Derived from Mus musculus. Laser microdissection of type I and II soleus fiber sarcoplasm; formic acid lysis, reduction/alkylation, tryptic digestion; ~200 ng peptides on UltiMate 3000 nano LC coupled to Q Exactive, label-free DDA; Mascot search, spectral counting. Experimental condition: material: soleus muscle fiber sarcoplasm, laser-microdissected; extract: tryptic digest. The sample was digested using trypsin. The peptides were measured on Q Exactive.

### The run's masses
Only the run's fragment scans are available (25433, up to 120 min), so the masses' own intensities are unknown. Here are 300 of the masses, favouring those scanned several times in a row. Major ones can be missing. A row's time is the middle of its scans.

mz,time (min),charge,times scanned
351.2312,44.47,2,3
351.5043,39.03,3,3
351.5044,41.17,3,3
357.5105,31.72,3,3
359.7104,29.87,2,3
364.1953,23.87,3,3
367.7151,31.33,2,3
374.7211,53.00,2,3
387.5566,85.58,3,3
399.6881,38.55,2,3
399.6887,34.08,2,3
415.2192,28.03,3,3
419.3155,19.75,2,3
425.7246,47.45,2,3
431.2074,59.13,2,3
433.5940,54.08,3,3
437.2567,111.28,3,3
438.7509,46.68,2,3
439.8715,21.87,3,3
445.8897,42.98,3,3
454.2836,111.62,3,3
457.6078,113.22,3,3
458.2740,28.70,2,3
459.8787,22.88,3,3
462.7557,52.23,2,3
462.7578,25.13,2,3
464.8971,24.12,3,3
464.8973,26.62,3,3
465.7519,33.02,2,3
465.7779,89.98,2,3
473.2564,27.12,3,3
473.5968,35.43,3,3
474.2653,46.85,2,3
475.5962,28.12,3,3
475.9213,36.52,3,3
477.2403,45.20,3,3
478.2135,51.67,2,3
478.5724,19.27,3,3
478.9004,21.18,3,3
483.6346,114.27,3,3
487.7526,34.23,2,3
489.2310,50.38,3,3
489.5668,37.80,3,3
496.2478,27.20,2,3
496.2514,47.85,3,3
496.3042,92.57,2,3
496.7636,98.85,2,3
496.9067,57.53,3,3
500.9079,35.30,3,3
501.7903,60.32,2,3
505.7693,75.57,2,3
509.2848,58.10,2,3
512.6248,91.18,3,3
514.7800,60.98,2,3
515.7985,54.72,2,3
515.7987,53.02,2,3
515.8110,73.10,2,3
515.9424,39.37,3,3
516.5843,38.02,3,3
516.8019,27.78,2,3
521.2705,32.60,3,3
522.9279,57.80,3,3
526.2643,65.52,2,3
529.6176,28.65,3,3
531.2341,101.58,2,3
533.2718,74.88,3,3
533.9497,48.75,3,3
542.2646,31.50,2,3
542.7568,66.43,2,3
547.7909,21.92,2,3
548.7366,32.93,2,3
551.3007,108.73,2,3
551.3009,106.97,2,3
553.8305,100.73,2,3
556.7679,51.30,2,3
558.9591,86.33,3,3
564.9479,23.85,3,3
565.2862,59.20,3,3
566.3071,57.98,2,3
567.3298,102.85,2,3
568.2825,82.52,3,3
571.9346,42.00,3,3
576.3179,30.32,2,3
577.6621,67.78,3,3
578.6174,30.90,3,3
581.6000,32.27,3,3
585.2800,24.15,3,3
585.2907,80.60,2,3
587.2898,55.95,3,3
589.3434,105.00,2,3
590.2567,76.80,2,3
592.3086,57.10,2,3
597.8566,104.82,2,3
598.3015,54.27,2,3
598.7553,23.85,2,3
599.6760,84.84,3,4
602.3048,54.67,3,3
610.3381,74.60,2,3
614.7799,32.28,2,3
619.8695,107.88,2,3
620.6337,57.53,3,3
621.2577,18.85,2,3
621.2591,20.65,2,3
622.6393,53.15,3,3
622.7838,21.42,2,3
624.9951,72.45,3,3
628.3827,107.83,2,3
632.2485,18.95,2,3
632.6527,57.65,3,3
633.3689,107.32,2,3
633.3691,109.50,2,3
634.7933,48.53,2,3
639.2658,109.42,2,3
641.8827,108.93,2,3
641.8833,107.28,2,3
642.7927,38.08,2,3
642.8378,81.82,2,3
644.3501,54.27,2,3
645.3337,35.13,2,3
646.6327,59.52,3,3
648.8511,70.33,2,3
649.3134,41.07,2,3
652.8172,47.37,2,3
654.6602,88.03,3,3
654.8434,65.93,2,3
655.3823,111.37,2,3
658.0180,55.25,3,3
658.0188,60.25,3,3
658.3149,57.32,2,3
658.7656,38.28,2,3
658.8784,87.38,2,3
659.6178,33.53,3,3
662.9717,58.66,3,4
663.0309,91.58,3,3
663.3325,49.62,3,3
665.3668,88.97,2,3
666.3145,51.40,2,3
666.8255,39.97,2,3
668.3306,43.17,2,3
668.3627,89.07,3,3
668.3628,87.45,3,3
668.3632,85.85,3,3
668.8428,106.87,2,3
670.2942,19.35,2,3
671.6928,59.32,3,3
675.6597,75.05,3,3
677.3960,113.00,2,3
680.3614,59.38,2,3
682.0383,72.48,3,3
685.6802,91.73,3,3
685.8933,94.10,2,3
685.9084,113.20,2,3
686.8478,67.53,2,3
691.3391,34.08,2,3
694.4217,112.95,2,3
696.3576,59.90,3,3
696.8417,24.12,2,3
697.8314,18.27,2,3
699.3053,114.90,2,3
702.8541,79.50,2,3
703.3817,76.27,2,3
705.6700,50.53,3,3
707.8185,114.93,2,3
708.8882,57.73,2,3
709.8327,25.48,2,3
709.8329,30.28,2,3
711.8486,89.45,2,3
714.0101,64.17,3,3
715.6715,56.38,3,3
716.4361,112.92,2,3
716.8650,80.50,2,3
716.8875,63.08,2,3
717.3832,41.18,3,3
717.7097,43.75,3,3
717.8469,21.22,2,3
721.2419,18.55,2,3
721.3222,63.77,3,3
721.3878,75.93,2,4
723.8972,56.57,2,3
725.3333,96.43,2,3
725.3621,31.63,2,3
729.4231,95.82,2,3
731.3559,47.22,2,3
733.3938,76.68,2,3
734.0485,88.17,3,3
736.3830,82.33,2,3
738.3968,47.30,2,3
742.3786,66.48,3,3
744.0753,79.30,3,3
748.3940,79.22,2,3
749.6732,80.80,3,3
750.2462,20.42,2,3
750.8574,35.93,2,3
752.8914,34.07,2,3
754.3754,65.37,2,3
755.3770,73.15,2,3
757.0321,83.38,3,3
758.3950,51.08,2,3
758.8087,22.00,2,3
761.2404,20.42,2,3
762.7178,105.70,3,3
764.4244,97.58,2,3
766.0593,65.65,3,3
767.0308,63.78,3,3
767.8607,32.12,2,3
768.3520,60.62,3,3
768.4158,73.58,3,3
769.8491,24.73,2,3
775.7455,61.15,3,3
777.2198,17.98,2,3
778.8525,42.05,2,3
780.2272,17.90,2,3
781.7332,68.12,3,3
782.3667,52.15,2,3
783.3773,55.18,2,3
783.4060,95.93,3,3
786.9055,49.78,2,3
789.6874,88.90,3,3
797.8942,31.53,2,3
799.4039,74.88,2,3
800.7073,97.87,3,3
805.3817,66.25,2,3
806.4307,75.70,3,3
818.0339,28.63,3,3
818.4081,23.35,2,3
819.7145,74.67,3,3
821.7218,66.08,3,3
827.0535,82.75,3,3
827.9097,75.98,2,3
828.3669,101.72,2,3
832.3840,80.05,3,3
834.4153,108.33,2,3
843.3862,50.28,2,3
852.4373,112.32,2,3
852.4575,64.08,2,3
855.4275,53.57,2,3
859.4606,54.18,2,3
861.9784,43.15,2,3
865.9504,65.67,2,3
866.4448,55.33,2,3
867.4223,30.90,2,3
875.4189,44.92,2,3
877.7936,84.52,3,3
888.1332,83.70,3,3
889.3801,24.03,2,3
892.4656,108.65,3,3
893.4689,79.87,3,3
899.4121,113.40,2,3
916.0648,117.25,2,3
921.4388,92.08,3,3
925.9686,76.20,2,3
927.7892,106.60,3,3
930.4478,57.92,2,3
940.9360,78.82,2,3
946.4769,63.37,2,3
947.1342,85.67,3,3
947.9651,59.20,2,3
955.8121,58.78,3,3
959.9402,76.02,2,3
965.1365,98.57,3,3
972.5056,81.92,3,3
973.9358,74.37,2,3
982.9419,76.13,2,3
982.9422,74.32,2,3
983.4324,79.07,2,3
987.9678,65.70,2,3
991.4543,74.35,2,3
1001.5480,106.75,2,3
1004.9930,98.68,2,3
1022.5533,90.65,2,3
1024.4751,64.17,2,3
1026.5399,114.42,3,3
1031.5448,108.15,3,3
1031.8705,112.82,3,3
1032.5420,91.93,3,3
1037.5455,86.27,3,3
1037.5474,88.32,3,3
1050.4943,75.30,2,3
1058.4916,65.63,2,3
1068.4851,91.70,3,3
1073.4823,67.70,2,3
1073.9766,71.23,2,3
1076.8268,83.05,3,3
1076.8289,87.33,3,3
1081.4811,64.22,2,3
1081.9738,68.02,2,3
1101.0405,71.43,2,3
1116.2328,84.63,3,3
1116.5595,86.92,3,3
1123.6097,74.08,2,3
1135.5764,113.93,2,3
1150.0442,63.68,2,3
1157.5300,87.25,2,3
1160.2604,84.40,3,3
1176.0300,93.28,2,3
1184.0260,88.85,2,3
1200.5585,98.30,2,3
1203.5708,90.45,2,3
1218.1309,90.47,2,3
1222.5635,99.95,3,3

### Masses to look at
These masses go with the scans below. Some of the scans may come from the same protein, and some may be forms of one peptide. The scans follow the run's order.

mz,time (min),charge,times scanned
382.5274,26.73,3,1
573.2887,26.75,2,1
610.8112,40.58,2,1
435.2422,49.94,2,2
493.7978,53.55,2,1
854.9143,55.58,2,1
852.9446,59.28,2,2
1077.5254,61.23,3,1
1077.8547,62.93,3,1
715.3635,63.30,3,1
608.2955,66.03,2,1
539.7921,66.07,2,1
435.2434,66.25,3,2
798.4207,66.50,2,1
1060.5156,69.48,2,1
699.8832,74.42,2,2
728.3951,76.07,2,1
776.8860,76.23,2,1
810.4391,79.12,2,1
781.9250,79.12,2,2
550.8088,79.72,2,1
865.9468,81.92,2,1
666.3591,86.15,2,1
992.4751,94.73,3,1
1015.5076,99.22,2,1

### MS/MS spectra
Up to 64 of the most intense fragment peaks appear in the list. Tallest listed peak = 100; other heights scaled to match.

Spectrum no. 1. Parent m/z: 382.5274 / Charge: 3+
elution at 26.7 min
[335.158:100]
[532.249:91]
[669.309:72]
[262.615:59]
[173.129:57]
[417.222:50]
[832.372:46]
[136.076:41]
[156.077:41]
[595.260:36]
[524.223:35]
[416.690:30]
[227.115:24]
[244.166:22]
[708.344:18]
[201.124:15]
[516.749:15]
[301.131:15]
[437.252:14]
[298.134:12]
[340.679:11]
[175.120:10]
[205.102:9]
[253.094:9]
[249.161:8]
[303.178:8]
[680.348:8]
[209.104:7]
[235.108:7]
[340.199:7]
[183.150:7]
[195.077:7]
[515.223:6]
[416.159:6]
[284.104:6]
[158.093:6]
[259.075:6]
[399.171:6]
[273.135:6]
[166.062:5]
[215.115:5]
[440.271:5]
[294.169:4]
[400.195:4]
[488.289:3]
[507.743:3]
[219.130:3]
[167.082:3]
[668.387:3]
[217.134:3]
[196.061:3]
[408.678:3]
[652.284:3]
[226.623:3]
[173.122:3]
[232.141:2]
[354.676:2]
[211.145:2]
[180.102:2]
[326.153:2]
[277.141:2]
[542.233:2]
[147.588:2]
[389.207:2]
Peptide call: ISLYHDNAGR
Probability: 99%
Assigned peaks:
175.120  y1
232.141  y2
303.178  y3
417.222  y4
532.249  y5
669.309  y6
335.158  y6²⁺
832.372  y7
416.690  y7²⁺
516.749  y9²⁺
201.124  b2
158.093  y1-NH3
215.115  y2-NH3
400.195  y4-NH3
515.223  y5-NH3
652.284  y6-NH3
326.153  y6-H2O²⁺
507.743  y9-H2O²⁺
173.129  a2
253.094  internal HD
273.135  internal YH-CO
301.131  internal YH
416.159  internal YHD
136.076  immonium Y

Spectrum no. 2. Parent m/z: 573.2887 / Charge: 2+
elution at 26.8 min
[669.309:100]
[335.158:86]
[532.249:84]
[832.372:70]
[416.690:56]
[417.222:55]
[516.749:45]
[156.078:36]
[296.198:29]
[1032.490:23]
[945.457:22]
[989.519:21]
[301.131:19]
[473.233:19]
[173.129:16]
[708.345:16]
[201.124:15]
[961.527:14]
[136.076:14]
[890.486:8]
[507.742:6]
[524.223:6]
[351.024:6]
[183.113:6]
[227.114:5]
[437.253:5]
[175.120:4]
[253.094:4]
The same neutral mass as scan 1, in a different charge state and at about the same time. The peaks in common include scan 1's y1, y4, y5, y6, y6²⁺, y7, y7²⁺ and y9²⁺.
Peptide call: ISLYHDNAGR
Probability: 99%
Assigned peaks:
175.120  y1
417.222  y4
532.249  y5
669.309  y6
335.158  y6²⁺
832.372  y7
416.690  y7²⁺
945.457  y8
473.233  y8²⁺
1032.490  y9
516.749  y9²⁺
201.124  b2
507.742  y9-H2O²⁺
183.113  b2-H2O
296.198  b3-H2O
173.129  a2
253.094  internal HD
301.131  internal YH
136.076  immonium Y

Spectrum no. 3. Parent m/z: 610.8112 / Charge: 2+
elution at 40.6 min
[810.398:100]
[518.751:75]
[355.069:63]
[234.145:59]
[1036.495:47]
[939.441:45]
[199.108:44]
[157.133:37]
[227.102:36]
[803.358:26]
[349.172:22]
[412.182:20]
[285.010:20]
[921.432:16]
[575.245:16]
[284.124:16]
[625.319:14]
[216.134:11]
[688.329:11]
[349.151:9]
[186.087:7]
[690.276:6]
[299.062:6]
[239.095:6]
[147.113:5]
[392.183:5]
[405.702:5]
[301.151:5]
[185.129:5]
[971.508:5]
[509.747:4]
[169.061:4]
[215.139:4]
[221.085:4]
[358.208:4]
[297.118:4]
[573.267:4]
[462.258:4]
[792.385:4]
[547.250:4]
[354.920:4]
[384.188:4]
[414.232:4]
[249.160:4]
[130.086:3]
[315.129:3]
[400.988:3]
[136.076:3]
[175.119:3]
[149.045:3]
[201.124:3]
Peptide call: AIPEGQYIDSK
Probability: 99%
Assigned peaks:
147.113  y1
234.145  y2
349.172  y3
462.258  y4
625.319  y5
810.398  y7
405.702  y7²⁺
939.441  y8
1036.495  y9
518.751  y9²⁺
185.129  b2
130.086  y1-NH3
216.134  y2-H2O
792.385  y7-H2O
921.432  y8-H2O
509.747  y9-H2O²⁺
157.133  a2
186.087  internal GQ
199.108  internal PE-CO
227.102  internal PE
284.124  internal PEG
297.118  internal EGQ-H2O
315.129  internal EGQ
349.151  internal GQY
392.183  internal YID
412.182  internal PEGQ
575.245  internal PEGQY
688.329  internal PEGQYI
136.076  immonium Y

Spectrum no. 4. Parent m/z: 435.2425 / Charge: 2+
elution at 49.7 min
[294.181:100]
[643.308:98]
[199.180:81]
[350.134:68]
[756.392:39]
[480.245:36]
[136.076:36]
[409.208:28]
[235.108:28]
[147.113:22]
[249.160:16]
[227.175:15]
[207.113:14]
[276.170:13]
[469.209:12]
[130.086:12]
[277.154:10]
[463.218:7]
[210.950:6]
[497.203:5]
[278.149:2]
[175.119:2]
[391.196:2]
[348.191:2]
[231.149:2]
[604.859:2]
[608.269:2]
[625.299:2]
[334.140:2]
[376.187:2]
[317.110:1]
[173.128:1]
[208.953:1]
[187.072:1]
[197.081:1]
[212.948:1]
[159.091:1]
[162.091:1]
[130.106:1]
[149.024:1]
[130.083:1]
Peptide call: ILYADFK
Probability: 99%
Assigned peaks:
147.113  y1
294.181  y2
409.208  y3
480.245  y4
643.308  y5
756.392  y6
227.175  b2
130.086  y1-NH3
276.170  y2-H2O
277.154  y2-NH3
391.196  y3-H2O
463.218  y4-NH3
625.299  y5-H2O
199.180  a2
187.072  internal AD
207.113  internal YA-CO
235.108  internal YA
334.140  internal ADF
348.191  internal LYA
350.134  internal YAD
497.203  internal YADF
136.076  immonium Y

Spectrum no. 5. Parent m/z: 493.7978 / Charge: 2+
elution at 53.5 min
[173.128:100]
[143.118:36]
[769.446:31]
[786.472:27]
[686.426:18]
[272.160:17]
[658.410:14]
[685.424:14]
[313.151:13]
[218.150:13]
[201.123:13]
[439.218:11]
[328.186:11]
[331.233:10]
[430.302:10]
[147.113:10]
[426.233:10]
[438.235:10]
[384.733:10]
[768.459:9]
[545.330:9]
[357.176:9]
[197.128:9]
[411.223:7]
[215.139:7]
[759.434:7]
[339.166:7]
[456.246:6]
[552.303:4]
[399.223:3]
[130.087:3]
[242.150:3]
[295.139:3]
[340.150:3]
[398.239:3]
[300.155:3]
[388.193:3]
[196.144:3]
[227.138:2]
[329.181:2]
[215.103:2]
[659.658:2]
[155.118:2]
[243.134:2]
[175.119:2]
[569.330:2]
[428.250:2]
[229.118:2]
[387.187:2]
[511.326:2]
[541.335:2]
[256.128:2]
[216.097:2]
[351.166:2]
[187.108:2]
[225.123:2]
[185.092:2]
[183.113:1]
Peptide call: TVQLDVLAK
Probability: 99%
Assigned peaks:
147.113  y1
218.150  y2
331.233  y3
430.302  y4
545.330  y5
658.410  y6
786.472  y7
201.123  b2
329.181  b3
769.446  b7
130.087  y1-NH3
768.459  y7-H2O
384.733  y7-H2O²⁺
183.113  b2-H2O
173.128  a2
187.108  internal DV-CO
215.103  internal DV
229.118  internal LD
242.150  internal QL
328.186  internal LDV
357.176  internal QLD
399.223  internal DVLA
456.246  internal VQLD

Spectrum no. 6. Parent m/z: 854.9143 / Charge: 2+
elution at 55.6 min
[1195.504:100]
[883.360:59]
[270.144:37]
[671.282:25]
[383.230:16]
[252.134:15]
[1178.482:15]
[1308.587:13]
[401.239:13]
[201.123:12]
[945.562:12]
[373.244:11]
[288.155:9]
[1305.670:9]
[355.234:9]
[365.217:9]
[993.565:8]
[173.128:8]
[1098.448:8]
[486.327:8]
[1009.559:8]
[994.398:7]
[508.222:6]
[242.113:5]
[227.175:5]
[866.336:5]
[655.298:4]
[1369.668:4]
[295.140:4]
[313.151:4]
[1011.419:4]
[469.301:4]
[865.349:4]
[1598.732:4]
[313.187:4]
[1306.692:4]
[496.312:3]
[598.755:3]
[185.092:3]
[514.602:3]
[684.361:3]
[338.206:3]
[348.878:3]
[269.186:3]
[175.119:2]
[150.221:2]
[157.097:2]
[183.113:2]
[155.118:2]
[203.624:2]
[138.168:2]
Peptide call: LSSILPSQPDYC[+57.0215]NSK
Probability: 99%
Assigned peaks:
508.222  y4
671.282  y5
883.360  y7
1011.419  y8
1098.448  y9
1195.504  y10
1308.587  y11
201.123  b2
288.155  b3
401.239  b4
865.349  y7-H2O
866.336  y7-NH3
994.398  y8-NH3
1178.482  y10-NH3
183.113  b2-H2O
270.144  b3-H2O
383.230  b4-H2O
496.312  b5-H2O
173.128  a2
373.244  a4
157.097  internal PS-CO
185.092  internal PS
227.175  internal IL
295.140  internal PSQ-H2O
313.151  internal PSQ

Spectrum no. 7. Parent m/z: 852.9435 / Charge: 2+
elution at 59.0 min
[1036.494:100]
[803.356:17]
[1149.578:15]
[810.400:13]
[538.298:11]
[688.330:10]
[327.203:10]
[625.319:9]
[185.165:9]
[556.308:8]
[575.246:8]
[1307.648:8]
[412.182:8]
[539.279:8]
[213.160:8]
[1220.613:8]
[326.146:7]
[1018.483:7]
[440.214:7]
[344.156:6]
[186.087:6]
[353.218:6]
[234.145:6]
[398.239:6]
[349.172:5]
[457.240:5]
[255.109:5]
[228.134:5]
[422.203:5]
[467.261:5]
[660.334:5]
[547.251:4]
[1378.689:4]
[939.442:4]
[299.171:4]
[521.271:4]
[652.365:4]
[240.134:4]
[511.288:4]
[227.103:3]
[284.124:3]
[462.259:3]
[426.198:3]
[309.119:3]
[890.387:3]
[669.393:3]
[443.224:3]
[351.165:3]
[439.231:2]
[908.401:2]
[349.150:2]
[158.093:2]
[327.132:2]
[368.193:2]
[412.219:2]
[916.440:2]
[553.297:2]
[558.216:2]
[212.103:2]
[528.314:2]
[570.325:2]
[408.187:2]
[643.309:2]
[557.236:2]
Compared with scan 3, this peptide measures about 484.26 Da heavier. Shared peaks include that scan's y2, y3, y4, y5, y7, y8 and y9. Moved by the same mass: scan 3's b2 to 669.393 (b7 here).
Peptide call: VLNASAIPEGQYIDSK
Probability: 99%
Assigned peaks:
234.145  y2
349.172  y3
462.259  y4
625.319  y5
810.400  y7
939.442  y8
1036.494  y9
1149.578  y10
1220.613  y11
1307.648  y12
1378.689  y13
213.160  b2
327.203  b3
398.239  b4
556.308  b6
669.393  b7
1018.483  y9-H2O
467.261  b5-H2O
538.298  b6-H2O
539.279  b6-NH3
652.365  b7-NH3
185.165  a2
528.314  a6
158.093  internal NA-CO
186.087  internal NA
227.103  internal PE
228.134  internal LN
284.124  internal PEG
299.171  internal LNA
344.156  internal NASA
349.150  internal GQY
412.182  internal PEGQ
575.246  internal PEGQY
688.330  internal PEGQYI

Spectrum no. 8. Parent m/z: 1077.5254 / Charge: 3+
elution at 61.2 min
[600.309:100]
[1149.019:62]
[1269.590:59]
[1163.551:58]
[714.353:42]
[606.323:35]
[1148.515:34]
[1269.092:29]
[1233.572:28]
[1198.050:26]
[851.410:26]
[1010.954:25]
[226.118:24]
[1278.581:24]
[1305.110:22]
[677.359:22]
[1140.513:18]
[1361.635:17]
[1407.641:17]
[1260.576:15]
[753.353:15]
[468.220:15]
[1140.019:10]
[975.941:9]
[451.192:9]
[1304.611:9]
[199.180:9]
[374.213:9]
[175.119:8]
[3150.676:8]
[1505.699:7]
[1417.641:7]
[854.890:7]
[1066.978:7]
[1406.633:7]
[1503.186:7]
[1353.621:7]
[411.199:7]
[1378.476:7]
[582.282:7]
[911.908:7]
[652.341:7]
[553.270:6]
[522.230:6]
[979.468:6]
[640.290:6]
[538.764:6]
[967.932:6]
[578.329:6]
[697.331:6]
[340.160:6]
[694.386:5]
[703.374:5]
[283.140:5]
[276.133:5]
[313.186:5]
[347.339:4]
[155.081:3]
Peptide call: LLGPQNAAAVFQAQNSDVQDSPQHNPEQAR
Probability: 99%
Assigned peaks:
175.119  y1
374.213  y3
600.309  y5
714.353  y6
851.410  y7
979.468  y8
538.764  y9²⁺
1163.551  y10
582.282  y10²⁺
1278.581  y11
1406.633  y12
1505.699  y13
753.353  y13²⁺
1010.954  y18²⁺
1148.515  y20²⁺
1198.050  y21²⁺
1233.572  y22²⁺
1269.092  y23²⁺
1304.611  y24²⁺
1361.635  y25²⁺
694.386  b7
697.331  y6-NH3
1260.576  y11-H2O
606.323  b6-NH3
677.359  b7-NH3
199.180  a2
155.081  internal GP
226.118  internal PQ
276.133  internal FQ
283.140  internal GPQ
313.186  internal AAAV
340.160  internal PQN
411.199  internal PQNA
553.270  internal PQNAAA
1149.019  y20²⁺ 13C
1269.590  y23²⁺ 13C
1305.110  y24²⁺ 13C

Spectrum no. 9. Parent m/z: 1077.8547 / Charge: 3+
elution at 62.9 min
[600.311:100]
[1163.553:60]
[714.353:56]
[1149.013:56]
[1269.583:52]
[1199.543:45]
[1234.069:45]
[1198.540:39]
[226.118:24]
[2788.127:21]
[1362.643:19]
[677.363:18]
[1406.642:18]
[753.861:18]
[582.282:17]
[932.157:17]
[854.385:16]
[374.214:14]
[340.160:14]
Against scan 8, the neutral mass is about 0.99 Da heavier. Recurring here: that scan's y3, y5, y6, y10, y10²⁺ and y12. Moved by the same mass, divided by the ion's charge: scan 8's y20²⁺ to 1149.013, y21²⁺ to 1198.540, y22²⁺ to 1234.069, y23²⁺ to 1269.583.
Peptide call: LLGPQNAAAVFQAQN[+0.9840]SDVQDSPQHNPEQAR
Probability: 75%
Next best: LLGPQNAAAVFQAQ[+0.9840]NSDVQDSPQHNPEQAR (10%); LLGPQNAAAVFQ[+0.9840]AQNSDVQDSPQHNPEQAR (5%)
The fragments leave the site open.
Assigned peaks (best match):
374.214  y3
600.311  y5
714.353  y6
1163.553  y10
582.282  y10²⁺
1406.642  y12
854.385  y15²⁺
1149.013  y20²⁺
1198.540  y21²⁺
1234.069  y22²⁺
1269.583  y23²⁺
677.363  b7-NH3
226.118  internal PQ
340.160  internal PQN

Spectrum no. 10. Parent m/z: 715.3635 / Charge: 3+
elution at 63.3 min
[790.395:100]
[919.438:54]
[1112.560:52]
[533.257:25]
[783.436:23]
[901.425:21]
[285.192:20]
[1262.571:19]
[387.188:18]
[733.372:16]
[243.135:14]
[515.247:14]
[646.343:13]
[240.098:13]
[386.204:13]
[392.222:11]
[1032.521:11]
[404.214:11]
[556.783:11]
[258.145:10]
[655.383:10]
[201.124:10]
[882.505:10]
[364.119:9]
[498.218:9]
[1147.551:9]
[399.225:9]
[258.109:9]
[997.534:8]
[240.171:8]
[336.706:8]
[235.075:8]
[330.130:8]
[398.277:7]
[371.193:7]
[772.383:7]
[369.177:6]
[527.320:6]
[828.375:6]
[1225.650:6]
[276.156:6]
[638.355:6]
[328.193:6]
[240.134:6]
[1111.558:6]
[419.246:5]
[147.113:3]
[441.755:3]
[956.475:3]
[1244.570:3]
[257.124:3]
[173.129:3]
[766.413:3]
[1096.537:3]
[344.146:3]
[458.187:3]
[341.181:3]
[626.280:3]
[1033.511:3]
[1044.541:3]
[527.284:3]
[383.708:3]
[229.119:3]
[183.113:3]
Peptide call: [+43.0058]-IKLEQQVDDLEGSLEQEK
Probability: 85%
Assigned peaks:
147.113  y1
276.156  y2
404.214  y3
533.257  y4
646.343  y5
733.372  y6
790.395  y7
919.438  y8
1032.521  y9
1147.551  y10
1262.571  y11
285.192  b2
398.277  b3
527.320  b4
655.383  b5
328.193  b5²⁺
783.436  b6
392.222  b6²⁺
882.505  b7
441.755  b7²⁺
997.534  b8
1112.560  b9
556.783  b9²⁺
1225.650  b10
258.145  y2-H2O
386.204  y3-H2O
387.188  y3-NH3
515.247  y4-H2O
772.383  y7-H2O
901.425  y8-H2O
1244.570  y11-H2O
638.355  b5-NH3
766.413  b6-NH3
383.708  b6-NH3²⁺
173.129  internal SL-CO
183.113  internal SL-H2O
201.124  internal SL
229.119  internal DL
240.098  internal EQ-H2O
243.135  internal LE
257.124  internal QQ
258.109  internal EQ
330.130  internal VDD
344.146  internal DDL
371.193  internal LEQ
458.187  internal QVDD

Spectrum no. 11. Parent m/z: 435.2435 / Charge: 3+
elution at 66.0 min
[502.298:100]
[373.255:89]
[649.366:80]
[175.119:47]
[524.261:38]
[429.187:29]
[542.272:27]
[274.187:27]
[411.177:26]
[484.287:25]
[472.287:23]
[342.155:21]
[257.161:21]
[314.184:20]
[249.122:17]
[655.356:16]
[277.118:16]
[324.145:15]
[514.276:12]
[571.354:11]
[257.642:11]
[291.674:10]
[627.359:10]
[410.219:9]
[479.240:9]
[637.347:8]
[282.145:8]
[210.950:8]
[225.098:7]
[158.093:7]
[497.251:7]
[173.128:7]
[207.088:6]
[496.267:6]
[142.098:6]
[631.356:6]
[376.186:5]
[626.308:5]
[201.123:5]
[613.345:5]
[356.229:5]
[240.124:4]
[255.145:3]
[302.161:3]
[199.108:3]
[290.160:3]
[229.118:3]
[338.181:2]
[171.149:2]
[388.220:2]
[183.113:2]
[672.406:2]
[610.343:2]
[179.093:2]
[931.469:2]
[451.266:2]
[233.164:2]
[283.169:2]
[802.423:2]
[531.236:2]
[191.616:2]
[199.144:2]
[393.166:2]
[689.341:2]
Peptide call: GFHSLIFEVVR
Probability: 99%
Assigned peaks:
175.119  y1
274.187  y2
373.255  y3
502.298  y4
649.366  y5
342.155  b3
429.187  b4
542.272  b5
655.356  b6
802.423  b7
931.469  b8
158.093  y1-NH3
257.161  y2-NH3
356.229  y3-NH3
484.287  y4-H2O
631.356  y5-H2O
324.145  b3-H2O
411.177  b4-H2O
524.261  b5-H2O
637.347  b6-H2O
514.276  a5
627.359  a6
171.149  internal VV-CO
173.128  internal SL-CO
183.113  internal SL-H2O
199.144  internal VV
201.123  internal SL
207.088  internal HS-H2O
225.098  internal HS
229.118  internal EV
249.122  internal FE-CO
277.118  internal FE
338.181  internal HSL
376.186  internal FEV
451.266  internal HSLI

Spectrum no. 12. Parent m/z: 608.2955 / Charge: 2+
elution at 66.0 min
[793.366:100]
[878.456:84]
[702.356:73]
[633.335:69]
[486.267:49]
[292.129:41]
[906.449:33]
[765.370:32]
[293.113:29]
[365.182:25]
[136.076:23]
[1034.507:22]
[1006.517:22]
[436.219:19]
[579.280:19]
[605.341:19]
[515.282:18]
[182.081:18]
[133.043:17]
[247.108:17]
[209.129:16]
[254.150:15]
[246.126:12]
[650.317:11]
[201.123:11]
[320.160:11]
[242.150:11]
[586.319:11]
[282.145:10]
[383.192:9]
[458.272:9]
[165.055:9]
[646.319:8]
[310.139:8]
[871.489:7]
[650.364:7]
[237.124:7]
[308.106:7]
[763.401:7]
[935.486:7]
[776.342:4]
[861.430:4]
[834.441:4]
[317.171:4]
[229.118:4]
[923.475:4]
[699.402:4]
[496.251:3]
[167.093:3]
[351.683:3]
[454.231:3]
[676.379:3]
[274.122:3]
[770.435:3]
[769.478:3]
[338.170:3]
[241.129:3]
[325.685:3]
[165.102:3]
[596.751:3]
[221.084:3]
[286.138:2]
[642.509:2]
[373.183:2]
Peptide call: RESIFC[+57.0215]IQY
Probability: 99%
Assigned peaks:
182.081  y1
310.139  y2
373.183  b3
486.267  b4
633.335  b5
317.171  b5²⁺
793.366  b6
906.449  b7
1034.507  b8
292.129  y2-H2O
293.113  y2-NH3
776.342  b6-NH3
458.272  a4
605.341  a5
765.370  a6
878.456  a7
1006.517  a8
133.043  immonium C(cam)
136.076  immonium Y

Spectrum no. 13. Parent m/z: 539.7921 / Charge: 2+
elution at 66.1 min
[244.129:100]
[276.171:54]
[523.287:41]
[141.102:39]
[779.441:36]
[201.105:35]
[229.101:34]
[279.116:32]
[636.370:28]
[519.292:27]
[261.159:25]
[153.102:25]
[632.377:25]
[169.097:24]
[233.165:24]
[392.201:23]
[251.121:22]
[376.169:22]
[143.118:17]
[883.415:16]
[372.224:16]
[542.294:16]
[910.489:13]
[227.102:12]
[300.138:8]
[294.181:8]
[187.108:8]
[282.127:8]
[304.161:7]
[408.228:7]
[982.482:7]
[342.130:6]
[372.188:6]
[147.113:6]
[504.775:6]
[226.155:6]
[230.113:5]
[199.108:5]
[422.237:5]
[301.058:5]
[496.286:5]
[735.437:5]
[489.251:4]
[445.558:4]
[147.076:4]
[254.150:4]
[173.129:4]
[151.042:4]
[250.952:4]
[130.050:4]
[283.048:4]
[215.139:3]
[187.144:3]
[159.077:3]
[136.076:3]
Peptide call: APMFIFKPQ
Probability: 99%
Assigned peaks:
147.076  y1
244.129  y2
372.224  y3
519.292  y4
632.377  y5
779.441  y6
910.489  y7
169.097  b2
300.138  b3
130.050  y1-NH3
227.102  y2-NH3
282.127  b3-H2O
141.102  a2
376.169  internal PMF
392.201  internal MFI
408.228  internal FIF
489.251  internal PMFI

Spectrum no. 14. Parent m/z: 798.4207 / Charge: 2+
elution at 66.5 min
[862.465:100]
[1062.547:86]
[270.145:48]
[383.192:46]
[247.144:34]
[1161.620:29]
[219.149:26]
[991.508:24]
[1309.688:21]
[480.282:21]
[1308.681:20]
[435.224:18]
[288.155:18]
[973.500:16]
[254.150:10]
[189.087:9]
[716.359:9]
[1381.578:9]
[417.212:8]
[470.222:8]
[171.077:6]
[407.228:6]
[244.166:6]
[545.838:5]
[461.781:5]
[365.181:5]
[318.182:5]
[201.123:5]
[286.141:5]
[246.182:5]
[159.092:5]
Peptide call: TSVFVAEPK[+27.9949]ESFVK
Probability: 90%
Assigned peaks:
246.182  y2
480.282  y4
862.465  y7
991.508  y8
1062.547  y9
1161.620  y10
1308.681  y11
189.087  b2
288.155  b3
435.224  b4
973.500  y8-H2O
171.077  b2-H2O
270.145  b3-H2O
417.212  b4-H2O
716.359  b7-H2O
407.228  a4
219.149  internal VF-CO
247.144  internal VF
254.150  internal PK[+27.9949]
286.141  internal K[+27.9949]E
318.182  internal FVA
365.181  internal EPK[+27.9949]-H2O
383.192  internal EPK[+27.9949]
470.222  internal PK[+27.9949]ES
1309.688  y11 13C

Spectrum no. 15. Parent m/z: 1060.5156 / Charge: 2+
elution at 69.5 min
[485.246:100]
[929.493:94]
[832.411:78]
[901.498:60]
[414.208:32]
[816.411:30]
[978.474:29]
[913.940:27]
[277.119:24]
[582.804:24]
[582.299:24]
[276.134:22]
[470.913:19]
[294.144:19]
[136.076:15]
Peptide call: RQEAPPHIFSISDNAYQF
Probability: 90%
Assigned peaks:
294.144  y2
414.208  b3
485.246  b4
582.299  b5
816.411  b7
929.493  b8
832.411  b15²⁺
913.940  b16²⁺
276.134  y2-H2O
277.119  y2-NH3
901.498  a8
136.076  immonium Y

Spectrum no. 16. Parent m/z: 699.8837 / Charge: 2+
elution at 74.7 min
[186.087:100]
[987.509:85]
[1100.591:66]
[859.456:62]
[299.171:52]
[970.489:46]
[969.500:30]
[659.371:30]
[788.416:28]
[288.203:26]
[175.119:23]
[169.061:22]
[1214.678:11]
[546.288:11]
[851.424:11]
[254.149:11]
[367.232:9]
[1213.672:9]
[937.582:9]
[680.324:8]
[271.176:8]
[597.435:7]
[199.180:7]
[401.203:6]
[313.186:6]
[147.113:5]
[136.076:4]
Peptide call: ANLLQAEIEELR
Probability: 99%
Assigned peaks:
175.119  y1
288.203  y2
546.288  y4
659.371  y5
788.416  y6
859.456  y7
987.509  y8
1100.591  y9
1213.672  y10
186.087  b2
299.171  b3
969.500  y8-H2O
970.489  y8-NH3
169.061  b2-NH3
271.176  a3
313.186  internal LQA
1214.678  y10 13C

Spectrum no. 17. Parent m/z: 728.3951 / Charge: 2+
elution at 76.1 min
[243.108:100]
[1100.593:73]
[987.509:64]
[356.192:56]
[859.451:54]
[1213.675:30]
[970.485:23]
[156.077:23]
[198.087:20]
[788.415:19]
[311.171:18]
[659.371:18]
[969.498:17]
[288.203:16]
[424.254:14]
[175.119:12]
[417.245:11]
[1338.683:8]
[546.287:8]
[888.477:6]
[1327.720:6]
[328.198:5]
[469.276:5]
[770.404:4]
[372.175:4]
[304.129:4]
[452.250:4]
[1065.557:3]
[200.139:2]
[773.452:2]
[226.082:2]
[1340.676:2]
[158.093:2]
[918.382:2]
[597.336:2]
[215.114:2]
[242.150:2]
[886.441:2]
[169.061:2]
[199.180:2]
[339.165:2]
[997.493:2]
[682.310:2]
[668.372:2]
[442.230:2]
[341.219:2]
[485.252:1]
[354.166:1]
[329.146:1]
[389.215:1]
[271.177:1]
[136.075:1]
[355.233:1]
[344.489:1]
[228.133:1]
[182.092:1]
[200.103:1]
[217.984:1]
Against scan 16, the neutral mass is about 57.02 Da heavier. Shared peaks include scan 16's y2, y4, y5, y6, y7, y8, y9 and y10. Moved by the same mass: scan 16's b2 to 243.108, b3 to 356.192.
Peptide call: [+57.0215]-ANLLQAEIEELR
Probability: 80%
Assigned peaks:
175.119  y1
288.203  y2
417.245  y3
546.287  y4
659.371  y5
788.415  y6
859.451  y7
987.509  y8
1100.593  y9
1213.675  y10
1327.720  y11
243.108  b2
356.192  b3
469.276  b4
597.336  b5
668.372  b6
158.093  y1-NH3
271.177  y2-NH3
770.404  y6-H2O
969.498  y8-H2O
970.485  y8-NH3
485.252  y8-H2O²⁺
226.082  b2-NH3
339.165  b3-NH3
452.250  b4-NH3
215.114  a2
328.198  a3
200.103  internal QA
200.139  internal NL-CO
228.133  internal NL
242.150  internal LQ
329.146  internal QAE
341.219  internal NLL
354.166  internal EIE-H2O
355.233  internal LLQ
372.175  internal EIE
442.230  internal LQAE

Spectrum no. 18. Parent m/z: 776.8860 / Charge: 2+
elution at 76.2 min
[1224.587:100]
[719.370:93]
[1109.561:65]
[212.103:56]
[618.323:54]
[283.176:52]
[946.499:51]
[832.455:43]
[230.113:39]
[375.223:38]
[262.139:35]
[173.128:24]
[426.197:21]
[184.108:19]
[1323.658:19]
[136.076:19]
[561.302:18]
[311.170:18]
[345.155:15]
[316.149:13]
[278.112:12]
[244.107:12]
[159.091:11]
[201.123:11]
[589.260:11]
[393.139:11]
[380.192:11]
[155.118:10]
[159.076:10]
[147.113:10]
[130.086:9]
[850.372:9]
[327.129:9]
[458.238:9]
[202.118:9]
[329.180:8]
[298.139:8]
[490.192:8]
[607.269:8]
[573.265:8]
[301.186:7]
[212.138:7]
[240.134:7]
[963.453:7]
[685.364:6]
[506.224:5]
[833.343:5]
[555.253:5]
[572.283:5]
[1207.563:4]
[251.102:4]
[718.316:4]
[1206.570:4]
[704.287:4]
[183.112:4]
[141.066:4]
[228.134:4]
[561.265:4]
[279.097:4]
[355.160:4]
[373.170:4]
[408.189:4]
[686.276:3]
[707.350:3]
Peptide call: AGTVDYNITGWLDK
Probability: 99%
Assigned peaks:
147.113  y1
262.139  y2
375.223  y3
561.302  y4
618.323  y5
719.370  y6
832.455  y7
946.499  y8
1109.561  y9
1224.587  y10
1323.658  y11
230.113  b3
329.180  b4
607.269  b6
130.086  y1-NH3
1206.570  y10-H2O
1207.563  y10-NH3
212.103  b3-H2O
311.170  b4-H2O
426.197  b5-H2O
589.260  b6-H2O
704.287  b7-NH3
202.118  a3
301.186  a4
141.066  internal GT-H2O
159.076  internal GT
173.128  internal TV-CO
183.112  internal TV-H2O
201.123  internal TV
228.134  internal NI
244.107  internal GW
251.102  internal DY-CO
278.112  internal YN
279.097  internal DY
298.139  internal TVD-H2O
316.149  internal TVD
345.155  internal TGW
373.170  internal GTVD
393.139  internal DYN
458.238  internal ITGW
506.224  internal DYNI
136.076  immonium Y
159.091  immonium W

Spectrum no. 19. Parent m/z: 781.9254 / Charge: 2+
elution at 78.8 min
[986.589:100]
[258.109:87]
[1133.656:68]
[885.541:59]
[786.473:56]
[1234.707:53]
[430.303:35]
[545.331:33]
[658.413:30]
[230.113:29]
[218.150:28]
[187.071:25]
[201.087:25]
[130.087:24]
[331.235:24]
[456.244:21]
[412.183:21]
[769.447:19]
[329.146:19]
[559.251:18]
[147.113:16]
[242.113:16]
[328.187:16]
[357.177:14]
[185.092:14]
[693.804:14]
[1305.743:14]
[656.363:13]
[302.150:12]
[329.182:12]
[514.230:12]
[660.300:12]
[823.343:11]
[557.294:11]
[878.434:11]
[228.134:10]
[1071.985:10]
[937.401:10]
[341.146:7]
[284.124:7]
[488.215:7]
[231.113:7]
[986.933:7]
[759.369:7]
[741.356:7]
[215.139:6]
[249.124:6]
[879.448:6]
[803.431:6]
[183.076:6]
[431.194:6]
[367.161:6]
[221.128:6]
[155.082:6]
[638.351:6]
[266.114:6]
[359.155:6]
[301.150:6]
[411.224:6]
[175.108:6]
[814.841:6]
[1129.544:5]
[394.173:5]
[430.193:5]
Compared with scan 5, the neutral mass is about 576.26 Da heavier. Shared peaks include that scan's y1, y2, y3, y4, y5, y6 and y7.
Peptide call: AGEATFTVQLDVLAK
Probability: 99%
Assigned peaks:
147.113  y1
218.150  y2
331.235  y3
430.303  y4
545.331  y5
658.413  y6
786.473  y7
885.541  y8
986.589  y9
1133.656  y10
1234.707  y11
1305.743  y12
258.109  b3
329.146  b4
430.193  b5
130.087  y1-NH3
769.447  y7-NH3
412.183  b5-H2O
559.251  b6-H2O
660.300  b7-H2O
759.369  b8-H2O
230.113  a3
301.150  a4
183.076  internal EA-H2O
187.071  internal GE
201.087  internal EA
221.128  internal TF-CO
228.134  internal VQ
231.113  internal TF-H2O
249.124  internal TF
328.187  internal LDV
329.182  internal TVQ
357.177  internal QLD
359.155  internal GEAT
456.244  internal VQLD

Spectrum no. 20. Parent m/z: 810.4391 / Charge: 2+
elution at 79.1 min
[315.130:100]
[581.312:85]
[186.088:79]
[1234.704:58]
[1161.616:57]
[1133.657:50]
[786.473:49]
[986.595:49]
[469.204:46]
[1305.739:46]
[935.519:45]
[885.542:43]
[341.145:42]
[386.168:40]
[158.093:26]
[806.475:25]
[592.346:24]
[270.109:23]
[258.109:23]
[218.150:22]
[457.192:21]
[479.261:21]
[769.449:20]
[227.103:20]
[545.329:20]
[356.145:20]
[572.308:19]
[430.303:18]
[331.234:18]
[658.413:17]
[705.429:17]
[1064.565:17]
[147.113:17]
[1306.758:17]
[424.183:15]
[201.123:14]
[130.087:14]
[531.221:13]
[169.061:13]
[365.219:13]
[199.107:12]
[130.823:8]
Against scan 19, the neutral mass is about 57.03 Da heavier. The peaks in common include scan 19's y5, y6, y7, y8, y9, y10, y11 and y12. Shifted by that mass: scan 19's b3 to 315.130, b4 to 386.168.
Peptide call: [+57.0215]-AGEATFTVQLDVLAK
Probability: 75%
Assigned peaks:
147.113  y1
218.150  y2
331.234  y3
430.303  y4
545.329  y5
658.413  y6
786.473  y7
885.542  y8
986.595  y9
1133.657  y10
1234.704  y11
1305.739  y12
186.088  b2
315.130  b3
386.168  b4
130.087  y1-NH3
201.123  y2-NH3
769.449  y7-NH3
469.204  b5-H2O
158.093  a2
258.109  internal GEA

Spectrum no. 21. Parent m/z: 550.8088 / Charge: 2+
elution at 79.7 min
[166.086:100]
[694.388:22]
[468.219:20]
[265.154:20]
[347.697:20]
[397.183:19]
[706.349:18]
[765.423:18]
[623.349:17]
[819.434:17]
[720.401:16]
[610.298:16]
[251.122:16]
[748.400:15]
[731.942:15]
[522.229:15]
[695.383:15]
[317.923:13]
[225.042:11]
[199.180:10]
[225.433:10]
Peptide call: LLGPQNAAAVF
Probability: 99%
Assigned peaks:
166.086  y1
265.154  y2
623.349  b6
694.388  b7
765.423  b8
748.400  b8-NH3
819.434  b9-NH3
199.180  a2
397.183  internal GPQN

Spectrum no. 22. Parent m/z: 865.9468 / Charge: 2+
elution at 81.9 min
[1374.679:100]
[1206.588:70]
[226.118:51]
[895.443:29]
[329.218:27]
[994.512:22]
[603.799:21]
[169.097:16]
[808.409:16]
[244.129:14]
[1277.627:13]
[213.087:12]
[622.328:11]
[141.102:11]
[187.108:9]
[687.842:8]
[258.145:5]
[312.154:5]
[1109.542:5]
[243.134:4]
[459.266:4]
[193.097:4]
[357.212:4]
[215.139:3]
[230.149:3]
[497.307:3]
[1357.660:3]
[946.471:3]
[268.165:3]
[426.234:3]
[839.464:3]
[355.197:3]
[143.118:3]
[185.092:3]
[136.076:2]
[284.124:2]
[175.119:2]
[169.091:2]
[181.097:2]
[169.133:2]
Peptide call: VSGLPAPDVSWYLNGR
Probability: 99%
Assigned peaks:
175.119  y1
459.266  y4
622.328  y5
808.409  y6
895.443  y7
994.512  y8
1206.588  y10
603.799  y10²⁺
1277.627  y11
1374.679  y12
687.842  y12²⁺
187.108  b2
244.129  b3
357.212  b4
1357.660  y12-NH3
169.097  b2-H2O
226.118  b3-H2O
329.218  a4
185.092  internal PD-CO
213.087  internal PD
258.145  internal SGL
268.165  internal GLP
284.124  internal APD
312.154  internal PDV
355.197  internal SGLP
136.076  immonium Y

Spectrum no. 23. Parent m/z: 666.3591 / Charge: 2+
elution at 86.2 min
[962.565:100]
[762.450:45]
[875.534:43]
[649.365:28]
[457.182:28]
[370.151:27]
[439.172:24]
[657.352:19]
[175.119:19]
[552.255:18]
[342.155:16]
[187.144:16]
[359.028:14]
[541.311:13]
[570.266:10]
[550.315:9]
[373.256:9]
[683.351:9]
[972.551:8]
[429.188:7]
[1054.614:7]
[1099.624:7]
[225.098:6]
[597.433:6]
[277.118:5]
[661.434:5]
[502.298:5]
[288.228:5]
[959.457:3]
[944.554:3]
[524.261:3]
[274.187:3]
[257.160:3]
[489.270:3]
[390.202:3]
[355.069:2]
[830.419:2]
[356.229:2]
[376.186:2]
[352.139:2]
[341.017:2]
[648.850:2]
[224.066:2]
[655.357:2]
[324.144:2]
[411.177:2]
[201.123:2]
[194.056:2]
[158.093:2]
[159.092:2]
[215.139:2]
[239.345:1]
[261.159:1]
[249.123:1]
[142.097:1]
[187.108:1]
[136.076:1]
Against scan 11, the neutral mass is about 27.99 Da heavier. Recurring here: scan 11's y1, y2, y3, y4 and y5. Moved by the same mass: scan 11's b3 to 370.151, b4 to 457.182, b5 to 570.266, b6 to 683.351, b7 to 830.419.
Peptide call: [+27.9949]-GFHSLIFEVVR
Probability: 90%
Assigned peaks:
175.119  y1
274.187  y2
373.256  y3
502.298  y4
649.365  y5
762.450  y6
875.534  y7
962.565  y8
1099.624  y9
550.315  y9²⁺
370.151  b3
457.182  b4
570.266  b5
683.351  b6
830.419  b7
959.457  b8
158.093  y1-NH3
257.160  y2-NH3
356.229  y3-NH3
944.554  y8-H2O
541.311  y9-H2O²⁺
352.139  b3-H2O
439.172  b4-H2O
552.255  b5-H2O
342.155  a3
429.188  a4
655.357  a6
657.352  parent-H2O²⁺
201.123  internal SL
225.098  internal HS
249.123  internal FE-CO
261.159  internal IF
277.118  internal FE
376.186  internal FEV
390.202  internal IFE
489.270  internal IFEV

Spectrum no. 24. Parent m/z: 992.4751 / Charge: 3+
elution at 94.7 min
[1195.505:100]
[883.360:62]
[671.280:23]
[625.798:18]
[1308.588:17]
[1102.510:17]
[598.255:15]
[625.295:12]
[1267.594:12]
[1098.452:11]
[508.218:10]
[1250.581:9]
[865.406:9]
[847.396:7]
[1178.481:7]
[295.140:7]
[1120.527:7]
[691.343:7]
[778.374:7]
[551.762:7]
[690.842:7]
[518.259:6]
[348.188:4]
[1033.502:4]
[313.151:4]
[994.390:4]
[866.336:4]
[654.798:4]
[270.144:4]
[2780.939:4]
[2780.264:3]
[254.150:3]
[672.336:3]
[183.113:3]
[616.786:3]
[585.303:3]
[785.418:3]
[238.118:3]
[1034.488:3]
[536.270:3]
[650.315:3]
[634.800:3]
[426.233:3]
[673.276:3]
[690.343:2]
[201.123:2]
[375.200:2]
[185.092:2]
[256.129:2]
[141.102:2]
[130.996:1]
Compared with scan 6, this peptide measures about 1266.59 Da heavier. Recurring here: scan 6's y4, y5, y7, y9, y10 and y11.
Peptide call: VTATYNQSPASFLSSILPSQPDYC[+57.0215]NSK
Probability: 99%
Assigned peaks:
348.188  y3
508.218  y4
671.280  y5
883.360  y7
1098.452  y9
1195.505  y10
598.255  y10²⁺
1308.588  y11
654.798  y11²⁺
201.123  b2
536.270  b5
650.315  b6
778.374  b7
865.406  b8
1033.502  b10
1120.527  b11
1267.594  b12
866.336  y7-NH3
994.390  y8-NH3
1178.481  y10-NH3
183.113  b2-H2O
254.150  b3-H2O
518.259  b5-H2O
847.396  b8-H2O
1102.510  b11-H2O
185.092  internal SP
238.118  internal SPA-H2O
256.129  internal SPA
295.140  internal QSP-H2O
313.151  internal QSP
426.233  internal LPSQ

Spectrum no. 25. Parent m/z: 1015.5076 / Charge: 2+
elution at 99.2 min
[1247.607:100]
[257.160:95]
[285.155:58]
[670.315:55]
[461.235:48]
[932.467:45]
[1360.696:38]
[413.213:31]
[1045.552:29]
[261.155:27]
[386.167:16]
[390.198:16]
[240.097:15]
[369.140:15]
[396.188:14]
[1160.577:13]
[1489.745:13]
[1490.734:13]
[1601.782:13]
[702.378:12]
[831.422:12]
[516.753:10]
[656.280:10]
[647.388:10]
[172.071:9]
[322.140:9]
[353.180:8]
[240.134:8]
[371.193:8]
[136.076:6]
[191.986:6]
Peptide call: [+57.0215]-NLQQEISDLTEQIAEGGK
Probability: 80%
Assigned peaks:
261.155  y3
390.198  y4
461.235  y5
702.378  y7
831.422  y8
932.467  y9
1045.552  y10
1160.577  y11
1247.607  y12
1360.696  y13
1489.745  y14
172.071  b1
285.155  b2
413.213  b3
670.315  b5
396.188  b3-NH3
257.160  a2
353.180  internal QEI-H2O
371.193  internal QEI
386.167  internal QQE

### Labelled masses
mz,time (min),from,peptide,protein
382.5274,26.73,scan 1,ISLYHDNAGR,Myot
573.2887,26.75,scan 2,ISLYHDNAGR,Myot
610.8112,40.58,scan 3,AIPEGQYIDSK,Myh2
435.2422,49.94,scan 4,ILYADFK,Myh2 (or a close relative)
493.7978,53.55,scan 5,TVQLDVLAK,Myot
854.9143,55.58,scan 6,LSSILPSQPDYC[+57.0215]NSK,Myot
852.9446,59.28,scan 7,VLNASAIPEGQYIDSK,Myh2
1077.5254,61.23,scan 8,LLGPQNAAAVFQAQNSDVQDSPQHNPEQAR,Myot
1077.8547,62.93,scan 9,LLGPQNAAAVFQAQN[+0.9840]SDVQDSPQHNPEQAR (site uncertain),Myot
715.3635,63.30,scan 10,[+43.0058]-IKLEQQVDDLEGSLEQEK,Myh2 (or a close relative)
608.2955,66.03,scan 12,RESIFC[+57.0215]IQY,Myh2 (or a close relative)
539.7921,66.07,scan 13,APMFIFKPQ,Myot
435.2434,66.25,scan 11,GFHSLIFEVVR,Myot
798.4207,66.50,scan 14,TSVFVAEPK[+27.9949]ESFVK,Myh2
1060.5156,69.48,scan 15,RQEAPPHIFSISDNAYQF,Myh2 (or a close relative)
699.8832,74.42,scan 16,ANLLQAEIEELR,Myh2 (or a close relative)
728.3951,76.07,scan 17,[+57.0215]-ANLLQAEIEELR (uncertain),"Myh2 (or a close relative), if the peptide is right"
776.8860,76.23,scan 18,AGTVDYNITGWLDK,Myh2 (or a close relative)
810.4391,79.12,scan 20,[+57.0215]-AGEATFTVQLDVLAK (uncertain),"Myot, if the peptide is right"
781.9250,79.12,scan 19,AGEATFTVQLDVLAK,Myot
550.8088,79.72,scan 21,LLGPQNAAAVF,Myot
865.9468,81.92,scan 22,VSGLPAPDVSWYLNGR,Myot
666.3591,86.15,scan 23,[+27.9949]-GFHSLIFEVVR,Myot
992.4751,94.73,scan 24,VTATYNQSPASFLSSILPSQPDYC[+57.0215]NSK,Myot
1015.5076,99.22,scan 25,[+57.0215]-NLQQEISDLTEQIAEGGK (uncertain),"Myh2 (or a close relative), if the peptide is right"

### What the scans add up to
- Scans 1, 2, 5, 6, 8, 9, 11, 13, 19, 21, 22, 23 and 24: 10 peptides of Myotilin (Myot, Q9JIF9). These scans cover residues 84-110, 188-217, 271-286, 302-312, 327-341, 346-354 and 394-403 of its 496 residues. Scan 20 may belong here too.
- Scans 3, 4, 7, 10, 12, 14, 15, 16 and 18: 9 peptides of Myosin-2 (Myh2, G3UW82). These scans cover residues 36-49, 148-165, 586-599, 720-726, 731-746, 815-823, 1032-1049 and 1685-1696 of its 1942 residues. 6 of the peptides could also come from a close relative. Scans 17 and 25 may belong here too.